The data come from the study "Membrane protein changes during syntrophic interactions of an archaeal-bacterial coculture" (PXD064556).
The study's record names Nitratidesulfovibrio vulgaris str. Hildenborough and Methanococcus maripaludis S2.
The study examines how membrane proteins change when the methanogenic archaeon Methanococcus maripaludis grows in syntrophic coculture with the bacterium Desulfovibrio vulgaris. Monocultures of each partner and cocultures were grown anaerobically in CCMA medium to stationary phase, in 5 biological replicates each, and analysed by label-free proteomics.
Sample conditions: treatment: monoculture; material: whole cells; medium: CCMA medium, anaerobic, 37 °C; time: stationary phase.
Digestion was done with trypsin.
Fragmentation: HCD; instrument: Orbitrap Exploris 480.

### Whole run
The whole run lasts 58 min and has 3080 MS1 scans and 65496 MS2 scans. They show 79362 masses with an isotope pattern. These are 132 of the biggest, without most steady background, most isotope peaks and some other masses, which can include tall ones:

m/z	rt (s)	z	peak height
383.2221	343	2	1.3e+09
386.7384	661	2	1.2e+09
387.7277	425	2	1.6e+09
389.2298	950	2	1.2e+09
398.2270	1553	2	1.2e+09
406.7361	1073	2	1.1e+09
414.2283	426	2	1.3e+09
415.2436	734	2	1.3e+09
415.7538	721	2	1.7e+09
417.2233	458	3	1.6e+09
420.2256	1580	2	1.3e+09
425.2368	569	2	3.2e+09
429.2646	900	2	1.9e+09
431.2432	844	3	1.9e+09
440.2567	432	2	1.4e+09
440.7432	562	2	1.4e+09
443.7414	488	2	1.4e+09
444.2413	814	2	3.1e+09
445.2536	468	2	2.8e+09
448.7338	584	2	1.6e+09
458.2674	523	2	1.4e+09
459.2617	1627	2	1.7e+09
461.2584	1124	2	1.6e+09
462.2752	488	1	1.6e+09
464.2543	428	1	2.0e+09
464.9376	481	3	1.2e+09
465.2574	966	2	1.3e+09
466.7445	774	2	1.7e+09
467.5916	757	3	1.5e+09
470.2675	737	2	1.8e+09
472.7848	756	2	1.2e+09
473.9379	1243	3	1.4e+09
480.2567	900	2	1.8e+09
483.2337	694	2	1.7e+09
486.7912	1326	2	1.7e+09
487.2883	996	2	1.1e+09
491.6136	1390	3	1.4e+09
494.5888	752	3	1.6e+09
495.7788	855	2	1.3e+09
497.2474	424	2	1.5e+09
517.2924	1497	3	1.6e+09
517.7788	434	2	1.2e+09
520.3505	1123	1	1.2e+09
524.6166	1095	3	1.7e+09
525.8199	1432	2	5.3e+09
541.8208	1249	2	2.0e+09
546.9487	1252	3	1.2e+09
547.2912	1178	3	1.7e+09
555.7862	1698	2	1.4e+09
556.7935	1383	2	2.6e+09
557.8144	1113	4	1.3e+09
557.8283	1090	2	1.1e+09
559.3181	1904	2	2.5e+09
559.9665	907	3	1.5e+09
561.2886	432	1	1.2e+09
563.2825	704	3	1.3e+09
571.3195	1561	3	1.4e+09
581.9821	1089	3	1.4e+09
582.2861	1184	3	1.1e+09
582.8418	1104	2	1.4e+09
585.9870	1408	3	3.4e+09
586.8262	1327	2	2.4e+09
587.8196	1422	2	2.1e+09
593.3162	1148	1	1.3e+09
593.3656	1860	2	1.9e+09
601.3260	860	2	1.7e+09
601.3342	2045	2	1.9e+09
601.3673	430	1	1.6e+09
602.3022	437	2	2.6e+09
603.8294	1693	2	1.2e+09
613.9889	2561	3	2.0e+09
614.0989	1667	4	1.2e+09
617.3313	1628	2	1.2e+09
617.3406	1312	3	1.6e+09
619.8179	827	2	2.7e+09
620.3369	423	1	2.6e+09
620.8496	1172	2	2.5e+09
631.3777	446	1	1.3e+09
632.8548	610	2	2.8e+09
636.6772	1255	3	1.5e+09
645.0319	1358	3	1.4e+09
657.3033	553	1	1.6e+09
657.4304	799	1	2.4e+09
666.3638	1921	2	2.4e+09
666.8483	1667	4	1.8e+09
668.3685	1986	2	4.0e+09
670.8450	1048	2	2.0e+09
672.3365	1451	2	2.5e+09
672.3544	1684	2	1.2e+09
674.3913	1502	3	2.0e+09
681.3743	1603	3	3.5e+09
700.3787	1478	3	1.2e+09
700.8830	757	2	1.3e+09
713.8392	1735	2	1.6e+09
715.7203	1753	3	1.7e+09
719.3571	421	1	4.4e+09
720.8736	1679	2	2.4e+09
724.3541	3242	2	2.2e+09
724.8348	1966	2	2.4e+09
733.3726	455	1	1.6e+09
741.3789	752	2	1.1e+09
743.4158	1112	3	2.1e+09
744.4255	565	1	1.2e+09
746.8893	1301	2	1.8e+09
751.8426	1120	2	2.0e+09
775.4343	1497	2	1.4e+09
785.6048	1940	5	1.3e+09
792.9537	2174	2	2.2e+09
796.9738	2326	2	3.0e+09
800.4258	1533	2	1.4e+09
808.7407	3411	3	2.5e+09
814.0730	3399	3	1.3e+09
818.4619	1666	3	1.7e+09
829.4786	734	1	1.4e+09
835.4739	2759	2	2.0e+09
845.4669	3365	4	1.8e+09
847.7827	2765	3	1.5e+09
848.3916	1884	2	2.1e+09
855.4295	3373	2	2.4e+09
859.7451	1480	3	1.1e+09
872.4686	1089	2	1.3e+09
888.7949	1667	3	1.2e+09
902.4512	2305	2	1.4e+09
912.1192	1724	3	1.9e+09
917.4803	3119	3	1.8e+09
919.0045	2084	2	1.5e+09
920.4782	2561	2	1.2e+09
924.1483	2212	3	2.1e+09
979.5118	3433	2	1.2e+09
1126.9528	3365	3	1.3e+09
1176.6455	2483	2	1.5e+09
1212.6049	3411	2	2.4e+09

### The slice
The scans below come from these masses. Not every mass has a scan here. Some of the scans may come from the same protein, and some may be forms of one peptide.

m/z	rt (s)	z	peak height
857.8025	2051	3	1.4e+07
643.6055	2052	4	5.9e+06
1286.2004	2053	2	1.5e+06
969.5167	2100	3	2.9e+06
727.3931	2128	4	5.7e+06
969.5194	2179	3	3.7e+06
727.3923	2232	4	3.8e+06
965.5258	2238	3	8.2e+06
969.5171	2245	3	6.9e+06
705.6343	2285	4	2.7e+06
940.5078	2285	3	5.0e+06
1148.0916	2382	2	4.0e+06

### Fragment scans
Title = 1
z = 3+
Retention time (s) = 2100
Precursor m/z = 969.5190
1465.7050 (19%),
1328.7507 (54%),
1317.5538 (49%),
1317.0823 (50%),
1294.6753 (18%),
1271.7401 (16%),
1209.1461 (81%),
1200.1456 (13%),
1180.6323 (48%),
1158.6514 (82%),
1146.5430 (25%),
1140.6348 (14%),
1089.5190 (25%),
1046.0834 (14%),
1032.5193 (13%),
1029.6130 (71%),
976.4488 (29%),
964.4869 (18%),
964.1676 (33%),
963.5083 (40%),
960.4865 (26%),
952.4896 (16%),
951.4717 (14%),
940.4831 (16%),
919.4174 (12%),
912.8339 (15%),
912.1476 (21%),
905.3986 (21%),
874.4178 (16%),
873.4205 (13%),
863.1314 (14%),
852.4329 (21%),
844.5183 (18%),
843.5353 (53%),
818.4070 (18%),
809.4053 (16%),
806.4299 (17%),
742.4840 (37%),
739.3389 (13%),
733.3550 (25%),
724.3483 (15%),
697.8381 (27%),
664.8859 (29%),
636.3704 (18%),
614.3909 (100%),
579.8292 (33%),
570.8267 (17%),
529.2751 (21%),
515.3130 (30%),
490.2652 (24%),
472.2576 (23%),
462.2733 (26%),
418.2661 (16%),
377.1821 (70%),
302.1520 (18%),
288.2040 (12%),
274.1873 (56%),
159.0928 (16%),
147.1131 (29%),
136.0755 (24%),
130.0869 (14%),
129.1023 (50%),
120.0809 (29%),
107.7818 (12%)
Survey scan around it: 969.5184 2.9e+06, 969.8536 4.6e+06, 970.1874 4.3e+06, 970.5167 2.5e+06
Annotated peaks: 120.0809 is F immonium, 129.1023 is y1-H2O+, 130.0869 is y1-NH3+, 147.1131 is y1+, 159.0928 is W immonium, 302.1520 is b3-H2O+, 377.1821 is b4+, 418.2661 is y4+, 462.2733 is a5+, 472.2576 is b5-H2O+, 490.2652 is b5+, 515.3130 is y9++, 529.2751 is b6-H2O+, 570.8267 is y10-H2O++, 579.8292 is y10++, 614.3909 is y6+, 636.3704 is y11++, 664.8859 is y12++, 697.8381 is b14++, 724.3483 is b15-H2O++, 733.3550 is b15++, 742.4840 is y7+, 809.4053 is b17-H2O++, 818.4070 is b17++, 843.5353 is y8+, 863.1314 is y25+++, 960.4865 is b10+, 963.5083 is p-H2O+++, 1029.6130 is y9+, 1032.5193 is b20++, 1140.6348 is y10-H2O+, 1158.6514 is y10+, 1180.6323 is y22++, 1200.1456 is y23-H2O++, 1209.1461 is y23++, 1271.7401 is y11+, 1328.7507 is y12+, 1465.7050 is b15+
First choice: ATFGIGP[Oxidation]GDKATFDALGIEWTKPVGTIK - 50%
Protein: 5,10-methylenetetrahydromethanopterin reductase (mer, Q6M159), if the peptide is right

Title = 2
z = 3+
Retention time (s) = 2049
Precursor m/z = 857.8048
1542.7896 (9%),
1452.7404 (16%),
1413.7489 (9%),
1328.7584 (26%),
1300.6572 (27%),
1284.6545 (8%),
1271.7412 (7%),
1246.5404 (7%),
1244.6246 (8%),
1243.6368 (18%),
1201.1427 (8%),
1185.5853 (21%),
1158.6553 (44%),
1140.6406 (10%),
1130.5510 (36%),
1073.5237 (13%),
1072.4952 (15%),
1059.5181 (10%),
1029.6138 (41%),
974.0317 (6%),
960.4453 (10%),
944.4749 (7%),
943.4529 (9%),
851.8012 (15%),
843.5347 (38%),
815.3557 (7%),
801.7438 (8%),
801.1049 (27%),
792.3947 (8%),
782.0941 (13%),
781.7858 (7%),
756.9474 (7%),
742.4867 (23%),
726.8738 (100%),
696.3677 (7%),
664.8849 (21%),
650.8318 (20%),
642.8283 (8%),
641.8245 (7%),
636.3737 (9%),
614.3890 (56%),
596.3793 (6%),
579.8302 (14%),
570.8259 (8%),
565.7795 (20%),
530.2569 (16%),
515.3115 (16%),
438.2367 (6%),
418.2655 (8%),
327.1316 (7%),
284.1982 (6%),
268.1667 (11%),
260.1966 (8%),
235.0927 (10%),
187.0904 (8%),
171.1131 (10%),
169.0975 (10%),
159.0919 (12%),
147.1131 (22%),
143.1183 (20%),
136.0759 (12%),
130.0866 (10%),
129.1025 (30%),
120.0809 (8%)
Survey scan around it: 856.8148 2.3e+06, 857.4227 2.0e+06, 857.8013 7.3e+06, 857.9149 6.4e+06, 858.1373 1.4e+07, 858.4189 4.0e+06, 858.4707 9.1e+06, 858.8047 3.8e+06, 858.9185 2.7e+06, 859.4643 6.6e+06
Annotated peaks: 120.0809 is F immonium, 129.1025 is y1-H2O+, 130.0866 is y1-NH3+, 143.1183 is a2+, 147.1131 is y1+, 159.0919 is W immonium, 171.1131 is b2+, 260.1966 is y2+, 268.1667 is int IGP, 284.1982 is int LGI, 327.1316 is int GPGD, 418.2655 is y4+, 515.3115 is y9++, 530.2569 is b11++, 565.7795 is b12++, 570.8259 is y10-H2O++, 579.8302 is y10++, 596.3793 is y6-H2O+, 614.3890 is y6+, 636.3737 is y11++, 641.8245 is b14-H2O++, 650.8318 is b14++, 664.8849 is y12++, 696.3677 is b8+, 742.4867 is y7+, 756.9474 is y14++, 782.0941 is y22+++, 801.1049 is y23+++, 843.5347 is y8+, 851.8012 is p-H2O+++, 944.4749 is b10+, 974.0317 is y18++, 1029.6138 is y9+, 1059.5181 is b11+, 1130.5510 is b12+, 1140.6406 is y10-H2O+, 1158.6553 is y10+, 1201.1427 is y23++, 1243.6368 is b13+, 1271.7412 is y11+, 1300.6572 is b14+, 1328.7584 is y12+, 1413.7489 is b15+, 1542.7896 is b16+
First choice: GIGPGDKATFDALGIEWTKPVGTIK - 99%
Protein: 5,10-methylenetetrahydromethanopterin reductase (mer, Q6M159)

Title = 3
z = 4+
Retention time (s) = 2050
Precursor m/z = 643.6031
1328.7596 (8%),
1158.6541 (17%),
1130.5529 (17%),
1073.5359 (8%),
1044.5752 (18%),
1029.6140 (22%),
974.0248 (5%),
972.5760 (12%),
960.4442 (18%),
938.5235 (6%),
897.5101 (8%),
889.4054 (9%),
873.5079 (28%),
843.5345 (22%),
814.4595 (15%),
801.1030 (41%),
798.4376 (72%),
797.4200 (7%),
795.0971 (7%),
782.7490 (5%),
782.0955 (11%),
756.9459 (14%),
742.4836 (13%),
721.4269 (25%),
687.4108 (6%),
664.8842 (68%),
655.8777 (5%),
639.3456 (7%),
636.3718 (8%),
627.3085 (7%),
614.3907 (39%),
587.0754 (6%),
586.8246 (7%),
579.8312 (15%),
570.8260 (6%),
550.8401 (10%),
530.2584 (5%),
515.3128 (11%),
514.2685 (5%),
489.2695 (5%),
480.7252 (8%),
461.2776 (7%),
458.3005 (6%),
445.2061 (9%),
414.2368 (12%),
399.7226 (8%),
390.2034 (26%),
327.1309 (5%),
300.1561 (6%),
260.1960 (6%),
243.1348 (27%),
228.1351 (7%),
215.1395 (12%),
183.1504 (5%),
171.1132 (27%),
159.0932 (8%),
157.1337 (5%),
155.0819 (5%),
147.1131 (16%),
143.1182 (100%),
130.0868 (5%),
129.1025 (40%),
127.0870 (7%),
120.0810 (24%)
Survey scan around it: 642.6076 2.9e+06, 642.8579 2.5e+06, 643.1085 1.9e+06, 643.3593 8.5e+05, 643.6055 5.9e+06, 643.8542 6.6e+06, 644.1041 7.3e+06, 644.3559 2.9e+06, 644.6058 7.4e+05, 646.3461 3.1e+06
Same neutral mass as scan 2, in a different charge state and at about the same time. Shared peaks include that scan's y10++, y11++, y12+, y12++, y14++, y18++, y22+++ and y23+++.
Annotated peaks: 120.0810 is F immonium, 127.0870 is int GP-CO, 129.1025 is y1-H2O+, 130.0868 is y1-NH3+, 143.1182 is a2+, 147.1131 is y1+, 155.0819 is int GP, 159.0932 is W immonium, 171.1132 is b2+, 215.1395 is int TI, 228.1351 is b3+, 243.1348 is int IE, 260.1960 is y2+, 300.1561 is int DAL, 327.1309 is int GPGD, 390.2034 is b9-H2O++, 515.3128 is y9++, 530.2584 is b11++, 570.8260 is y10-H2O++, 579.8312 is y10++, 586.8246 is y22++++, 587.0754 is y22++++ isotope, 614.3907 is y6+, 636.3718 is y11++, 639.3456 is p-NH3++++, 655.8777 is y12-H2O++, 664.8842 is y12++, 721.4269 is y13++, 742.4836 is y7+, 756.9459 is y14++, 782.0955 is y22+++, 797.4200 is b9+, 801.1030 is y23+++, 814.4595 is y15++, 843.5345 is y8+, 938.5235 is y17++, 974.0248 is y18++, 1029.6140 is y9+, 1130.5529 is b12+, 1158.6541 is y10+, 1328.7596 is y12+
First choice: GIGPGDKATFDALGIEWTKPVGTIK - 99%
Protein: 5,10-methylenetetrahydromethanopterin reductase (mer, Q6M159)

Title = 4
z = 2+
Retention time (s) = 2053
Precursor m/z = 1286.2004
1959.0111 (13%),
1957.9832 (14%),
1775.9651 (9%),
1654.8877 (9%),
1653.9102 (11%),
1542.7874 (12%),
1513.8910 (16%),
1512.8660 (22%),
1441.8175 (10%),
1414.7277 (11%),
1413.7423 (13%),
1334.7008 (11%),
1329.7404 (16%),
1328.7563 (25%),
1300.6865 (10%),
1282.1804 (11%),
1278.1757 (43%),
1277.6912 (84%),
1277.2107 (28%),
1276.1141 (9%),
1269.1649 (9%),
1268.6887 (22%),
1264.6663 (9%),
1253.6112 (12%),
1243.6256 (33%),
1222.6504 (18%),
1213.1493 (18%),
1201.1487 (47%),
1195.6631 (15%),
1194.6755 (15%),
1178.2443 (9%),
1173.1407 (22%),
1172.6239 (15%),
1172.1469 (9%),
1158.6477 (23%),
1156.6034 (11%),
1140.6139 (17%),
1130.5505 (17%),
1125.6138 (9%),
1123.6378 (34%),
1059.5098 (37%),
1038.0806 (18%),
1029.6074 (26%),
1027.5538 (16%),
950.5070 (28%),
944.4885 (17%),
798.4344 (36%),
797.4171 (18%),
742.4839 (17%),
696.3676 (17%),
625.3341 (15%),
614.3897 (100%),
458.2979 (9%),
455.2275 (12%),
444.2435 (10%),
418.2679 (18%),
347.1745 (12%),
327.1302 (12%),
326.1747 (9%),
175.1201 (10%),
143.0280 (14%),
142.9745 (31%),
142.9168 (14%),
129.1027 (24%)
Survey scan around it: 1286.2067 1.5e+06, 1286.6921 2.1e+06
Same neutral mass as scan 3, in a different charge state and at about the same time. The peaks in common include scan 3's b9+, b12+, y6+, y7+, y9+, y10+ and y12+.
Annotated peaks: 129.1027 is y1-H2O+, 327.1302 is int GPGD, 418.2679 is y4+, 614.3897 is y6+, 625.3341 is b7+, 696.3676 is b8+, 742.4839 is y7+, 797.4171 is b9+, 944.4885 is b10+, 1029.6074 is y9+, 1038.0806 is y19++, 1059.5098 is b11+, 1130.5505 is b12+, 1156.6034 is b23++, 1158.6477 is y10+, 1172.6239 is y22++, 1201.1487 is y23++, 1213.1493 is b24++, 1243.6256 is b13+, 1277.2107 is p-H2O++, 1277.6912 is p-NH3++, 1328.7563 is y12+, 1413.7423 is b15+, 1441.8175 is y13+, 1512.8660 is y14+, 1542.7874 is b16+, 1957.9832 is b19+
First choice: GIGPGDKATFDALGIEWTKPVGTIK - 99%
Protein: 5,10-methylenetetrahydromethanopterin reductase (mer, Q6M159)

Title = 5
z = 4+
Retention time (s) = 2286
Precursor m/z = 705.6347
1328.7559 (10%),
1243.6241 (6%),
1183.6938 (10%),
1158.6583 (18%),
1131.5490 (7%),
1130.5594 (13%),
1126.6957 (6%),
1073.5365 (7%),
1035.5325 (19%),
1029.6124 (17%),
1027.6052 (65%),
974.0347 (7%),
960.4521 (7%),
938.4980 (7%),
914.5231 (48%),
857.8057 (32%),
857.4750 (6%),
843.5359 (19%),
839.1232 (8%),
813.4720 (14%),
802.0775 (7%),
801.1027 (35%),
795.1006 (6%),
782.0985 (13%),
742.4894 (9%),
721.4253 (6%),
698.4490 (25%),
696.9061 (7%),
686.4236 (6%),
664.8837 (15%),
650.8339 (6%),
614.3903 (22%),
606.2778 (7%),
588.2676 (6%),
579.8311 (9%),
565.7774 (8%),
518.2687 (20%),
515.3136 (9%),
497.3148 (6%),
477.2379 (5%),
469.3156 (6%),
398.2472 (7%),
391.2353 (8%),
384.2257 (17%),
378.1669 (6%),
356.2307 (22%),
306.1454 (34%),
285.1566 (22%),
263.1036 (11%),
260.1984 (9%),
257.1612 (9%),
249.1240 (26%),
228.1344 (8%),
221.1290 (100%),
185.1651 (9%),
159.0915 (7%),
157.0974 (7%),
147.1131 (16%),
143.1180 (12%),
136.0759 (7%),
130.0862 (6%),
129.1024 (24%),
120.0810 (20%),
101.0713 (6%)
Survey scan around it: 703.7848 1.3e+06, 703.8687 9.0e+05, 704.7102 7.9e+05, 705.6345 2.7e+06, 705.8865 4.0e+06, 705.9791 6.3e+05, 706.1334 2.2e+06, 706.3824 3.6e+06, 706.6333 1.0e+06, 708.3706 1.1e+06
Against scan 2, this peptide measures about 248.12 Da heavier. Recurring here: scan 2's y9++, y10+, y10++, y12+, y12++, y18++, y22+++ and y23+++.
Annotated peaks: 120.0810 is F immonium, 129.1024 is y1-H2O+, 130.0862 is y1-NH3+, 147.1131 is y1+, 157.0974 is int VG, 159.0915 is W immonium, 221.1290 is a2+, 228.1344 is int GIG, 249.1240 is b2+, 260.1984 is y2+, 263.1036 is int FD, 306.1454 is b3+, 515.3136 is y9++, 579.8311 is y10++, 614.3903 is y6+, 664.8837 is y12++, 721.4253 is y13++, 742.4894 is y7+, 782.0985 is y22+++, 801.1027 is y23+++, 843.5359 is y8+, 857.8057 is y25+++, 974.0347 is y18++, 1029.6124 is y9+, 1158.6583 is y10+, 1328.7559 is y12+
First choice: TFGIGPGDKATFDALGIEWTKPVGTIK - 99%
Protein: 5,10-methylenetetrahydromethanopterin reductase (mer, Q6M159)

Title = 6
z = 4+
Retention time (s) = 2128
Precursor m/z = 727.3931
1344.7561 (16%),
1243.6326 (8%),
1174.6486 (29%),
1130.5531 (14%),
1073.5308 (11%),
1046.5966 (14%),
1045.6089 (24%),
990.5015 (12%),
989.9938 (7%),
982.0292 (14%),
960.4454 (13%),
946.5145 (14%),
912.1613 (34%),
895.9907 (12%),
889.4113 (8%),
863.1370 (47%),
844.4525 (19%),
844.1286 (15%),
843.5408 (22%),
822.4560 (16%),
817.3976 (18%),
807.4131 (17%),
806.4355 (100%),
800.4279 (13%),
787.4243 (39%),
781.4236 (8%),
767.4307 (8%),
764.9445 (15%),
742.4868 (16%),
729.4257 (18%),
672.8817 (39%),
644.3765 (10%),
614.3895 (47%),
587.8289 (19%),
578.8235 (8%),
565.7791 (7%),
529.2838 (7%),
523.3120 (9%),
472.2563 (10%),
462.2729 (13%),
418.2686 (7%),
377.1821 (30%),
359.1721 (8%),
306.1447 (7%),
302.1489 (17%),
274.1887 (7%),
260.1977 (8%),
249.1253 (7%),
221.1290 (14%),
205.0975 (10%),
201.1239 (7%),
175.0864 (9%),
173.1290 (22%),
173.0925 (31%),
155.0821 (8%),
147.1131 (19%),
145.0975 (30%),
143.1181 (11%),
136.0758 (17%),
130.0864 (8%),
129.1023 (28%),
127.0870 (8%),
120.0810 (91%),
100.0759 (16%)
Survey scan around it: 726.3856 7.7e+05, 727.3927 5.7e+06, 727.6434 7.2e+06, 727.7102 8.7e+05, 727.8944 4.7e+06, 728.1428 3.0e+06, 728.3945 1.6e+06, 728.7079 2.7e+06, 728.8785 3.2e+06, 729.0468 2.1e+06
Relative to scan 5, the neutral mass is about 87.03 Da heavier. Recurring here: scan 5's y1+, y2+, y6+, y7+ and y8+. Moved by the same mass, divided by the ion's charge: that scan's y13++ to 764.9445 (y14++ here).
Annotated peaks: 120.0810 is F immonium, 129.1023 is y1-H2O+, 130.0864 is y1-NH3+, 145.0975 is a2+, 147.1131 is y1+, 155.0821 is b2-H2O+, 173.0925 is b2+, 201.1239 is y4-NH3++, 205.0975 is int FG, 221.1290 is int TF-CO, 249.1253 is int TF, 260.1977 is y2+, 302.1489 is b3-H2O+, 306.1447 is int TFG, 359.1721 is b4-H2O+, 377.1821 is b4+, 418.2686 is y4+, 472.2563 is b5-H2O+, 523.3120 is y9++, 529.2838 is b6-H2O+, 578.8235 is y10-H2O++, 587.8289 is y10++, 614.3895 is y6+, 644.3765 is y11++, 672.8817 is y12++, 729.4257 is y13++, 742.4868 is y7+, 764.9445 is y14++, 787.4243 is y22+++, 806.4355 is y23+++, 822.4560 is y15++, 843.5408 is y8+, 844.1286 is y24+++, 863.1370 is y25+++, 895.9907 is y16++, 912.1613 is y26+++, 946.5145 is y17++, 982.0292 is y18++, 1045.6089 is y9+, 1174.6486 is y10+, 1344.7561 is y12+
First choice: ATFGIGPGDKATFDALGIEW[Oxidation]TKPVGTIK - 90%
Protein: 5,10-methylenetetrahydromethanopterin reductase (mer, Q6M159)

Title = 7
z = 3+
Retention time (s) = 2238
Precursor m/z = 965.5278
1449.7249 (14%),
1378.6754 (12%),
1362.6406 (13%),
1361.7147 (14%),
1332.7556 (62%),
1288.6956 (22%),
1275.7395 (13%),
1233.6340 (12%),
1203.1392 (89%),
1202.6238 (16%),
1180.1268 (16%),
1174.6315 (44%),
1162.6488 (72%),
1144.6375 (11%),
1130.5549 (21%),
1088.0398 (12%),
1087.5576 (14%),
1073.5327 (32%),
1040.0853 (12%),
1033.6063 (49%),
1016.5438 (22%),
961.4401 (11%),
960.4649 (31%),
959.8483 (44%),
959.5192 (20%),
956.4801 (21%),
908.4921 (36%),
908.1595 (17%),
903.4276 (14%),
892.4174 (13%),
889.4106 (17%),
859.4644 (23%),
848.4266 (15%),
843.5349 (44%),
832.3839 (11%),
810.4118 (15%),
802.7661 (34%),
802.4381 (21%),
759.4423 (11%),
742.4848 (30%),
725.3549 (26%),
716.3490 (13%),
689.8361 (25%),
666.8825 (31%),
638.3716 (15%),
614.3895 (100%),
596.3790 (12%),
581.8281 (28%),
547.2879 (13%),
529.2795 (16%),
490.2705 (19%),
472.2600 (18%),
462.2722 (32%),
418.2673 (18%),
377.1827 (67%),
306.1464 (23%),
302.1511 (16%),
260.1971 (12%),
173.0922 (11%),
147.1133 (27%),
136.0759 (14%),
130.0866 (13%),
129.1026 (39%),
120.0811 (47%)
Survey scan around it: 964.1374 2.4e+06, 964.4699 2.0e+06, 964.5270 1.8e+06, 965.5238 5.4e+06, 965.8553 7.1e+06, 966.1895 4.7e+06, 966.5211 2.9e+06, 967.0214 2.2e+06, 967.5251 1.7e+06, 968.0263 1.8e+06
Relative to scan 6, this peptide measures about 11.98 Da lighter. Recurring here: scan 6's b2+, b4+, y1+, y2+, y4+, y6+, y7+ and y8+. Shifted by that mass, divided by the ion's charge: scan 6's y9+ to 1033.6063, y10+ to 1162.6488, y10++ to 581.8281, y11++ to 638.3716, y12+ to 1332.7556.
Annotated peaks: 120.0811 is F immonium, 129.1026 is y1-H2O+, 130.0866 is y1-NH3+, 147.1133 is y1+, 173.0922 is b2+, 260.1971 is y2+, 302.1511 is b3-H2O+, 306.1464 is int TFG, 377.1827 is b4+, 418.2673 is y4+, 462.2722 is a5+, 472.2600 is b5-H2O+, 490.2705 is b5+, 529.2795 is b6-H2O+, 547.2879 is b6+, 581.8281 is y10++, 596.3790 is y6-H2O+, 614.3895 is y6+, 638.3716 is y11++, 666.8825 is y12++, 689.8361 is b14++, 716.3490 is b15-H2O++, 725.3549 is b15++, 742.4848 is y7+, 810.4118 is b17++, 843.5349 is y8+, 908.1595 is y26+++, 908.4921 is y26+++ isotope, 959.5192 is p-H2O+++, 959.8483 is p-NH3+++, 1033.6063 is y9+, 1040.0853 is y19++, 1144.6375 is y10-H2O+, 1162.6488 is y10+, 1174.6315 is y22++, 1203.1392 is y23++, 1275.7395 is y11+, 1332.7556 is y12+, 1361.7147 is y26++, 1378.6754 is b14+
First choice: ATFGIGPGDKATFDALGIEW[Trp->Kynurenin]TKPVGTIK - 90%
Protein: 5,10-methylenetetrahydromethanopterin reductase (mer, Q6M159)

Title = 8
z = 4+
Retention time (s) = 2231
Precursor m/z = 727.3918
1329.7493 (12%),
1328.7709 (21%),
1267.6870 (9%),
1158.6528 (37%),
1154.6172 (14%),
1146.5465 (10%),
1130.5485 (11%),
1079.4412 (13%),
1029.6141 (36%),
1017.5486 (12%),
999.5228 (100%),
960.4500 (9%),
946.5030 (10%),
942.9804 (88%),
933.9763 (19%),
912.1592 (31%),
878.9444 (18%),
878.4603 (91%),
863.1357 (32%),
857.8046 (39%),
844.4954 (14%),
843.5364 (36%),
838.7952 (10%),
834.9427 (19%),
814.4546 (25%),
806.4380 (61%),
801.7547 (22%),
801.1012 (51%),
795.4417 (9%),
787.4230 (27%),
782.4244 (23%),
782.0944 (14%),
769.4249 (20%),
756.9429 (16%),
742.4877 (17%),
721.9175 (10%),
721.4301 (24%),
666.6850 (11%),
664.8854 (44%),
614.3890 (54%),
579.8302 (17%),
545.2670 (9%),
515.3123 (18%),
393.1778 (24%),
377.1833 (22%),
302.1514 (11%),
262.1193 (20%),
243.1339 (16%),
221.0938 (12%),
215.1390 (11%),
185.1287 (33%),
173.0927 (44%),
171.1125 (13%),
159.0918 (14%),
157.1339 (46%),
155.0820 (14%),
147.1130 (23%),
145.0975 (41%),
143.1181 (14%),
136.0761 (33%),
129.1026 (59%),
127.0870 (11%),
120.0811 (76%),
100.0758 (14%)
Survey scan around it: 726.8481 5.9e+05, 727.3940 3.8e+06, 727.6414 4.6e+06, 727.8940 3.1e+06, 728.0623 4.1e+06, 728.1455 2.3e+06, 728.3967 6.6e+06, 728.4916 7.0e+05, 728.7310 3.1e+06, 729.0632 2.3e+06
The same precursor as scan 6, but 2 min later. A modification may sit on another residue here, which would move the fragments between the two sites. The peaks in common include that scan's y1+, y6+, y7+, y8+, y22+++, y23+++, y25+++ and y26+++.
Annotated peaks: 120.0811 is F immonium, 129.1026 is y1-H2O+, 143.1181 is int GI-CO, 145.0975 is a2+, 147.1130 is y1+, 155.0820 is b2-H2O+, 157.1339 is int AL-CO, 159.0918 is W immonium, 171.1125 is int GI, 173.0927 is b2+, 185.1287 is int AL, 215.1390 is int TI, 243.1339 is int IE, 302.1514 is b3-H2O+, 377.1833 is b4+, 515.3123 is y9++, 579.8302 is y10++, 614.3890 is y6+, 664.8854 is y12++, 721.4301 is y13++, 742.4877 is y7+, 756.9429 is y14++, 787.4230 is y22+++, 806.4380 is y23+++, 814.4546 is y15++, 843.5364 is y8+, 863.1357 is y25+++, 912.1592 is y26+++, 1029.6141 is y9+, 1158.6528 is y10+, 1328.7709 is y12+
First choice: ATFGIGP[Oxidation]GDKATFDALGIEWTKPVGTIK - 60%
Protein: 5,10-methylenetetrahydromethanopterin reductase (mer, Q6M159), if the peptide is right

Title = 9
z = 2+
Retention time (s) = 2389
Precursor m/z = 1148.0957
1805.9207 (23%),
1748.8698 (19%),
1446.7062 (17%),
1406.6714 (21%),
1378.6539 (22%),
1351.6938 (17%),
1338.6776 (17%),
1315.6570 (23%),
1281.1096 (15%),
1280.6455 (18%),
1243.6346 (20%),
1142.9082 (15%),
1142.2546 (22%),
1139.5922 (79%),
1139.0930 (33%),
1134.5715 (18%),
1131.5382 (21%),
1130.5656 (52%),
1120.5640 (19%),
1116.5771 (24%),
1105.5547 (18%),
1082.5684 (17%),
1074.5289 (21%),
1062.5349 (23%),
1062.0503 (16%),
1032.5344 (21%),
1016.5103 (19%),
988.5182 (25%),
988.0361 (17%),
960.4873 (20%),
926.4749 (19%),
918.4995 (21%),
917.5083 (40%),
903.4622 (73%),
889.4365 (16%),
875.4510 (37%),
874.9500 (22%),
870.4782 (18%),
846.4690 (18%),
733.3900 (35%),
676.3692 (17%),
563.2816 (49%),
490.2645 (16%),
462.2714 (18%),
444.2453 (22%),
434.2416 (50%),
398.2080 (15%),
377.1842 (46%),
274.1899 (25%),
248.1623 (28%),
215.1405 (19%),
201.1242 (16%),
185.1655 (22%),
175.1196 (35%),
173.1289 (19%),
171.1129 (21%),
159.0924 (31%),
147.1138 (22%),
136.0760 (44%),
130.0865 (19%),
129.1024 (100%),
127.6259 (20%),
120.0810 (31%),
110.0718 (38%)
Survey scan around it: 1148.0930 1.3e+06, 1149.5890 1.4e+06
Against scan 7, this peptide measures about 599.38 Da lighter. The peaks in common include that scan's b4+, b5+, b14+ and y1+. Moved by the same mass, divided by the ion's charge: scan 7's y11+ to 676.3692 (y5+ here), y22++ to 874.9500 (y16++ here), y23++ to 903.4622 (y17++ here).
Annotated peaks: 120.0810 is F immonium, 129.1024 is y1-H2O+, 130.0865 is y1-NH3+, 147.1138 is y1+, 159.0924 is W immonium, 171.1129 is int GI, 248.1623 is y2+, 377.1842 is b4+, 398.2080 is int PGDK, 434.2416 is y3+, 462.2714 is a5+, 490.2645 is b5+, 563.2816 is y4+, 676.3692 is y5+, 733.3900 is y6+, 846.4690 is y7+, 874.9500 is y16++, 875.4510 is y16++ isotope, 903.4622 is y17++, 917.5083 is y8+, 926.4749 is b10-H2O+, 988.5182 is y19++, 1032.5344 is y9+, 1062.0503 is y20++, 1116.5771 is b12+, 1139.0930 is p-H2O++, 1139.5922 is p-NH3++, 1280.6455 is y11+, 1351.6938 is y12+, 1378.6539 is b14+, 1748.8698 is y16+, 1805.9207 is y17+
First choice: ATFGIGPGDKATFDALGIEWTK - 99%
Protein: 5,10-methylenetetrahydromethanopterin reductase (mer, Q6M159)

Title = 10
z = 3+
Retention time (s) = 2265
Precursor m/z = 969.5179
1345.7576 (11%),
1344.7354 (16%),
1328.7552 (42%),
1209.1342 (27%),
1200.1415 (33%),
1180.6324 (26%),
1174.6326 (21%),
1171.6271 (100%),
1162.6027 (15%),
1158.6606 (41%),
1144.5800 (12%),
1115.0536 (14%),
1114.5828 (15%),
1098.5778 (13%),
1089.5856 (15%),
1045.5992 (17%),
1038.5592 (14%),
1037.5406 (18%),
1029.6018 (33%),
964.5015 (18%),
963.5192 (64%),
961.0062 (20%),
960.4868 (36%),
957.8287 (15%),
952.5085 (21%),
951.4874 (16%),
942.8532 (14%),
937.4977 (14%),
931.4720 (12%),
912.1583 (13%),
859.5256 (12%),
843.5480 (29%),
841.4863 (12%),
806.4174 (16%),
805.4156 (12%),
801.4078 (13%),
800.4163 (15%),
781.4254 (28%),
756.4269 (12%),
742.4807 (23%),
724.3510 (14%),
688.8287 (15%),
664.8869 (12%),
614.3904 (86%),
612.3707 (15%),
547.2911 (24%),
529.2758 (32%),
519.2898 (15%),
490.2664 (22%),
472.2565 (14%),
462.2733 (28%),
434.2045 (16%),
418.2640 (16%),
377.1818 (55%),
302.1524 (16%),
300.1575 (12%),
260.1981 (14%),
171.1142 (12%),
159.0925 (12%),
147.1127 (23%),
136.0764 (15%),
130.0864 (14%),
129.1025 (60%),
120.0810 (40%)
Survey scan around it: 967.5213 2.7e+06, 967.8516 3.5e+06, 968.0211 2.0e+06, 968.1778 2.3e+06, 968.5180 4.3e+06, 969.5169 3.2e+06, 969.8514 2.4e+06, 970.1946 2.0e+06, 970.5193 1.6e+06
Annotated peaks: 120.0810 is F immonium, 129.1025 is y1-H2O+, 130.0864 is y1-NH3+, 147.1127 is y1+, 159.0925 is W immonium, 171.1142 is int GI, 260.1981 is y2+, 300.1575 is int DAL, 302.1524 is b3-H2O+, 377.1818 is b4+, 418.2640 is y4+, 462.2733 is a5+, 472.2565 is b5-H2O+, 490.2664 is b5+, 519.2898 is a6+, 529.2758 is b6-H2O+, 547.2911 is b6+, 614.3904 is y6+, 664.8869 is y12++, 688.8287 is b14-H2O++, 724.3510 is b15-H2O++, 742.4807 is y7+, 912.1583 is y26+++, 960.4868 is b10+, 963.5192 is p-H2O+++, 1029.6018 is y9+, 1158.6606 is y10+, 1171.6271 is y22-H2O++, 1180.6324 is y22++, 1200.1415 is y23-H2O++, 1209.1342 is y23++, 1328.7552 is y12+
First choice: ATFGIGP[Oxidation]GDKATFDALGIEWTKPVGTIK - 30%
Protein: 5,10-methylenetetrahydromethanopterin reductase (mer, Q6M159), if the peptide is right

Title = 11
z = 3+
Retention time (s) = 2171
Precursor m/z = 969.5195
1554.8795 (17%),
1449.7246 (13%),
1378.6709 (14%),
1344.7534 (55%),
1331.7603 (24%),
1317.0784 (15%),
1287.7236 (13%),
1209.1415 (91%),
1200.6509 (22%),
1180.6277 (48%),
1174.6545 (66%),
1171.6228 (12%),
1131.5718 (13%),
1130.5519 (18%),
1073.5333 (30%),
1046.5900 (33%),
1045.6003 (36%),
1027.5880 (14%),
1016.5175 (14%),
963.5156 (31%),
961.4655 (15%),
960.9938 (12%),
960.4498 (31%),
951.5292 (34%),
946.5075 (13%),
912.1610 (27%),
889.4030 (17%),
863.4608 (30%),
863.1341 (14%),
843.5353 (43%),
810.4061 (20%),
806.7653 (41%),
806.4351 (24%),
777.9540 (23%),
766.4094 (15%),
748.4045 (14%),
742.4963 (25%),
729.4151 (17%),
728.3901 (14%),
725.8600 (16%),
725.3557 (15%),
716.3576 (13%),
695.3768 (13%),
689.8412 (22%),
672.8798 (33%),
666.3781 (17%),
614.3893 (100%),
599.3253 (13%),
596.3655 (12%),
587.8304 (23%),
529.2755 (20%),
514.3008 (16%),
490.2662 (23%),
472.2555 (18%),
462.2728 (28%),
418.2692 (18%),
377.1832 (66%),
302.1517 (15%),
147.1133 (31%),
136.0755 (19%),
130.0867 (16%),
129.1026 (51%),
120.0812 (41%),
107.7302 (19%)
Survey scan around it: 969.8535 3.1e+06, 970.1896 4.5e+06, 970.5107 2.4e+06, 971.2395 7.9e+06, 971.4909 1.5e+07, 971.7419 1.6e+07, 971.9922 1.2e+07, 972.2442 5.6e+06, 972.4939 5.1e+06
The same neutral mass as scan 6, in a different charge state. Shared peaks include that scan's y10+, y10++, y12+, y12++, y13++, y17++, y25+++ and y26+++.
Annotated peaks: 120.0812 is F immonium, 129.1026 is y1-H2O+, 130.0867 is y1-NH3+, 147.1133 is y1+, 302.1517 is b3-H2O+, 377.1832 is b4+, 418.2692 is y4+, 462.2728 is a5+, 472.2555 is b5-H2O+, 490.2662 is b5+, 514.3008 is y9-H2O++, 529.2755 is b6-H2O+, 587.8304 is y10++, 596.3655 is y6-H2O+, 614.3893 is y6+, 672.8798 is y12++, 689.8412 is b14++, 716.3576 is b15-H2O++, 725.3557 is b15++, 725.8600 is b15++ isotope, 729.4151 is y13++, 742.4963 is y7+, 810.4061 is b17++, 843.5353 is y8+, 863.1341 is y25+++, 863.4608 is y25+++ isotope, 912.1610 is y26+++, 946.5075 is y17++, 963.5156 is p-H2O+++, 1027.5880 is y9-H2O+, 1045.6003 is y9+, 1171.6228 is y22-H2O++, 1174.6545 is y10+, 1180.6277 is y22++, 1209.1415 is y23++, 1287.7236 is y11+, 1344.7534 is y12+, 1378.6709 is b14+, 1449.7246 is b15+
First choice: ATFGIGPGDKATFDALGIEW[Oxidation]TKPVGTIK - 90%
Protein: 5,10-methylenetetrahydromethanopterin reductase (mer, Q6M159)

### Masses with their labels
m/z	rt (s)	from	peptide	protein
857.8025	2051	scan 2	GIGPGDKATFDALGIEWTKPVGTIK	mer
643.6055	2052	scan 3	GIGPGDKATFDALGIEWTKPVGTIK	mer
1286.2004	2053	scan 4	GIGPGDKATFDALGIEWTKPVGTIK	mer
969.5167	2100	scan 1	ATFGIGP[Oxidation]GDKATFDALGIEWTKPVGTIK (uncertain)	mer, if the peptide is right
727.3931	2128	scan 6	ATFGIGPGDKATFDALGIEW[Oxidation]TKPVGTIK	mer
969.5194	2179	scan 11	ATFGIGPGDKATFDALGIEW[Oxidation]TKPVGTIK	mer
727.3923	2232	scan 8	ATFGIGP[Oxidation]GDKATFDALGIEWTKPVGTIK (uncertain)	mer, if the peptide is right
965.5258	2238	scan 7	ATFGIGPGDKATFDALGIEW[Trp->Kynurenin]TKPVGTIK	mer
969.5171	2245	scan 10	ATFGIGP[Oxidation]GDKATFDALGIEWTKPVGTIK (only a guess)	mer, if the peptide is right
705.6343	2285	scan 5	TFGIGPGDKATFDALGIEWTKPVGTIK	mer
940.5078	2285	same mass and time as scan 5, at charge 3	TFGIGPGDKATFDALGIEWTKPVGTIK	mer
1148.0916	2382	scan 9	ATFGIGPGDKATFDALGIEWTK	mer

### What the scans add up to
- Scans 2, 3, 4, 5, 6, 7, 9 and 11: 4 peptides of 5,10-methylenetetrahydromethanopterin reductase (mer, Q6M159). These scans cover residues 88-115 of its 320 residues. Scans 1, 8 and 10 may belong here too.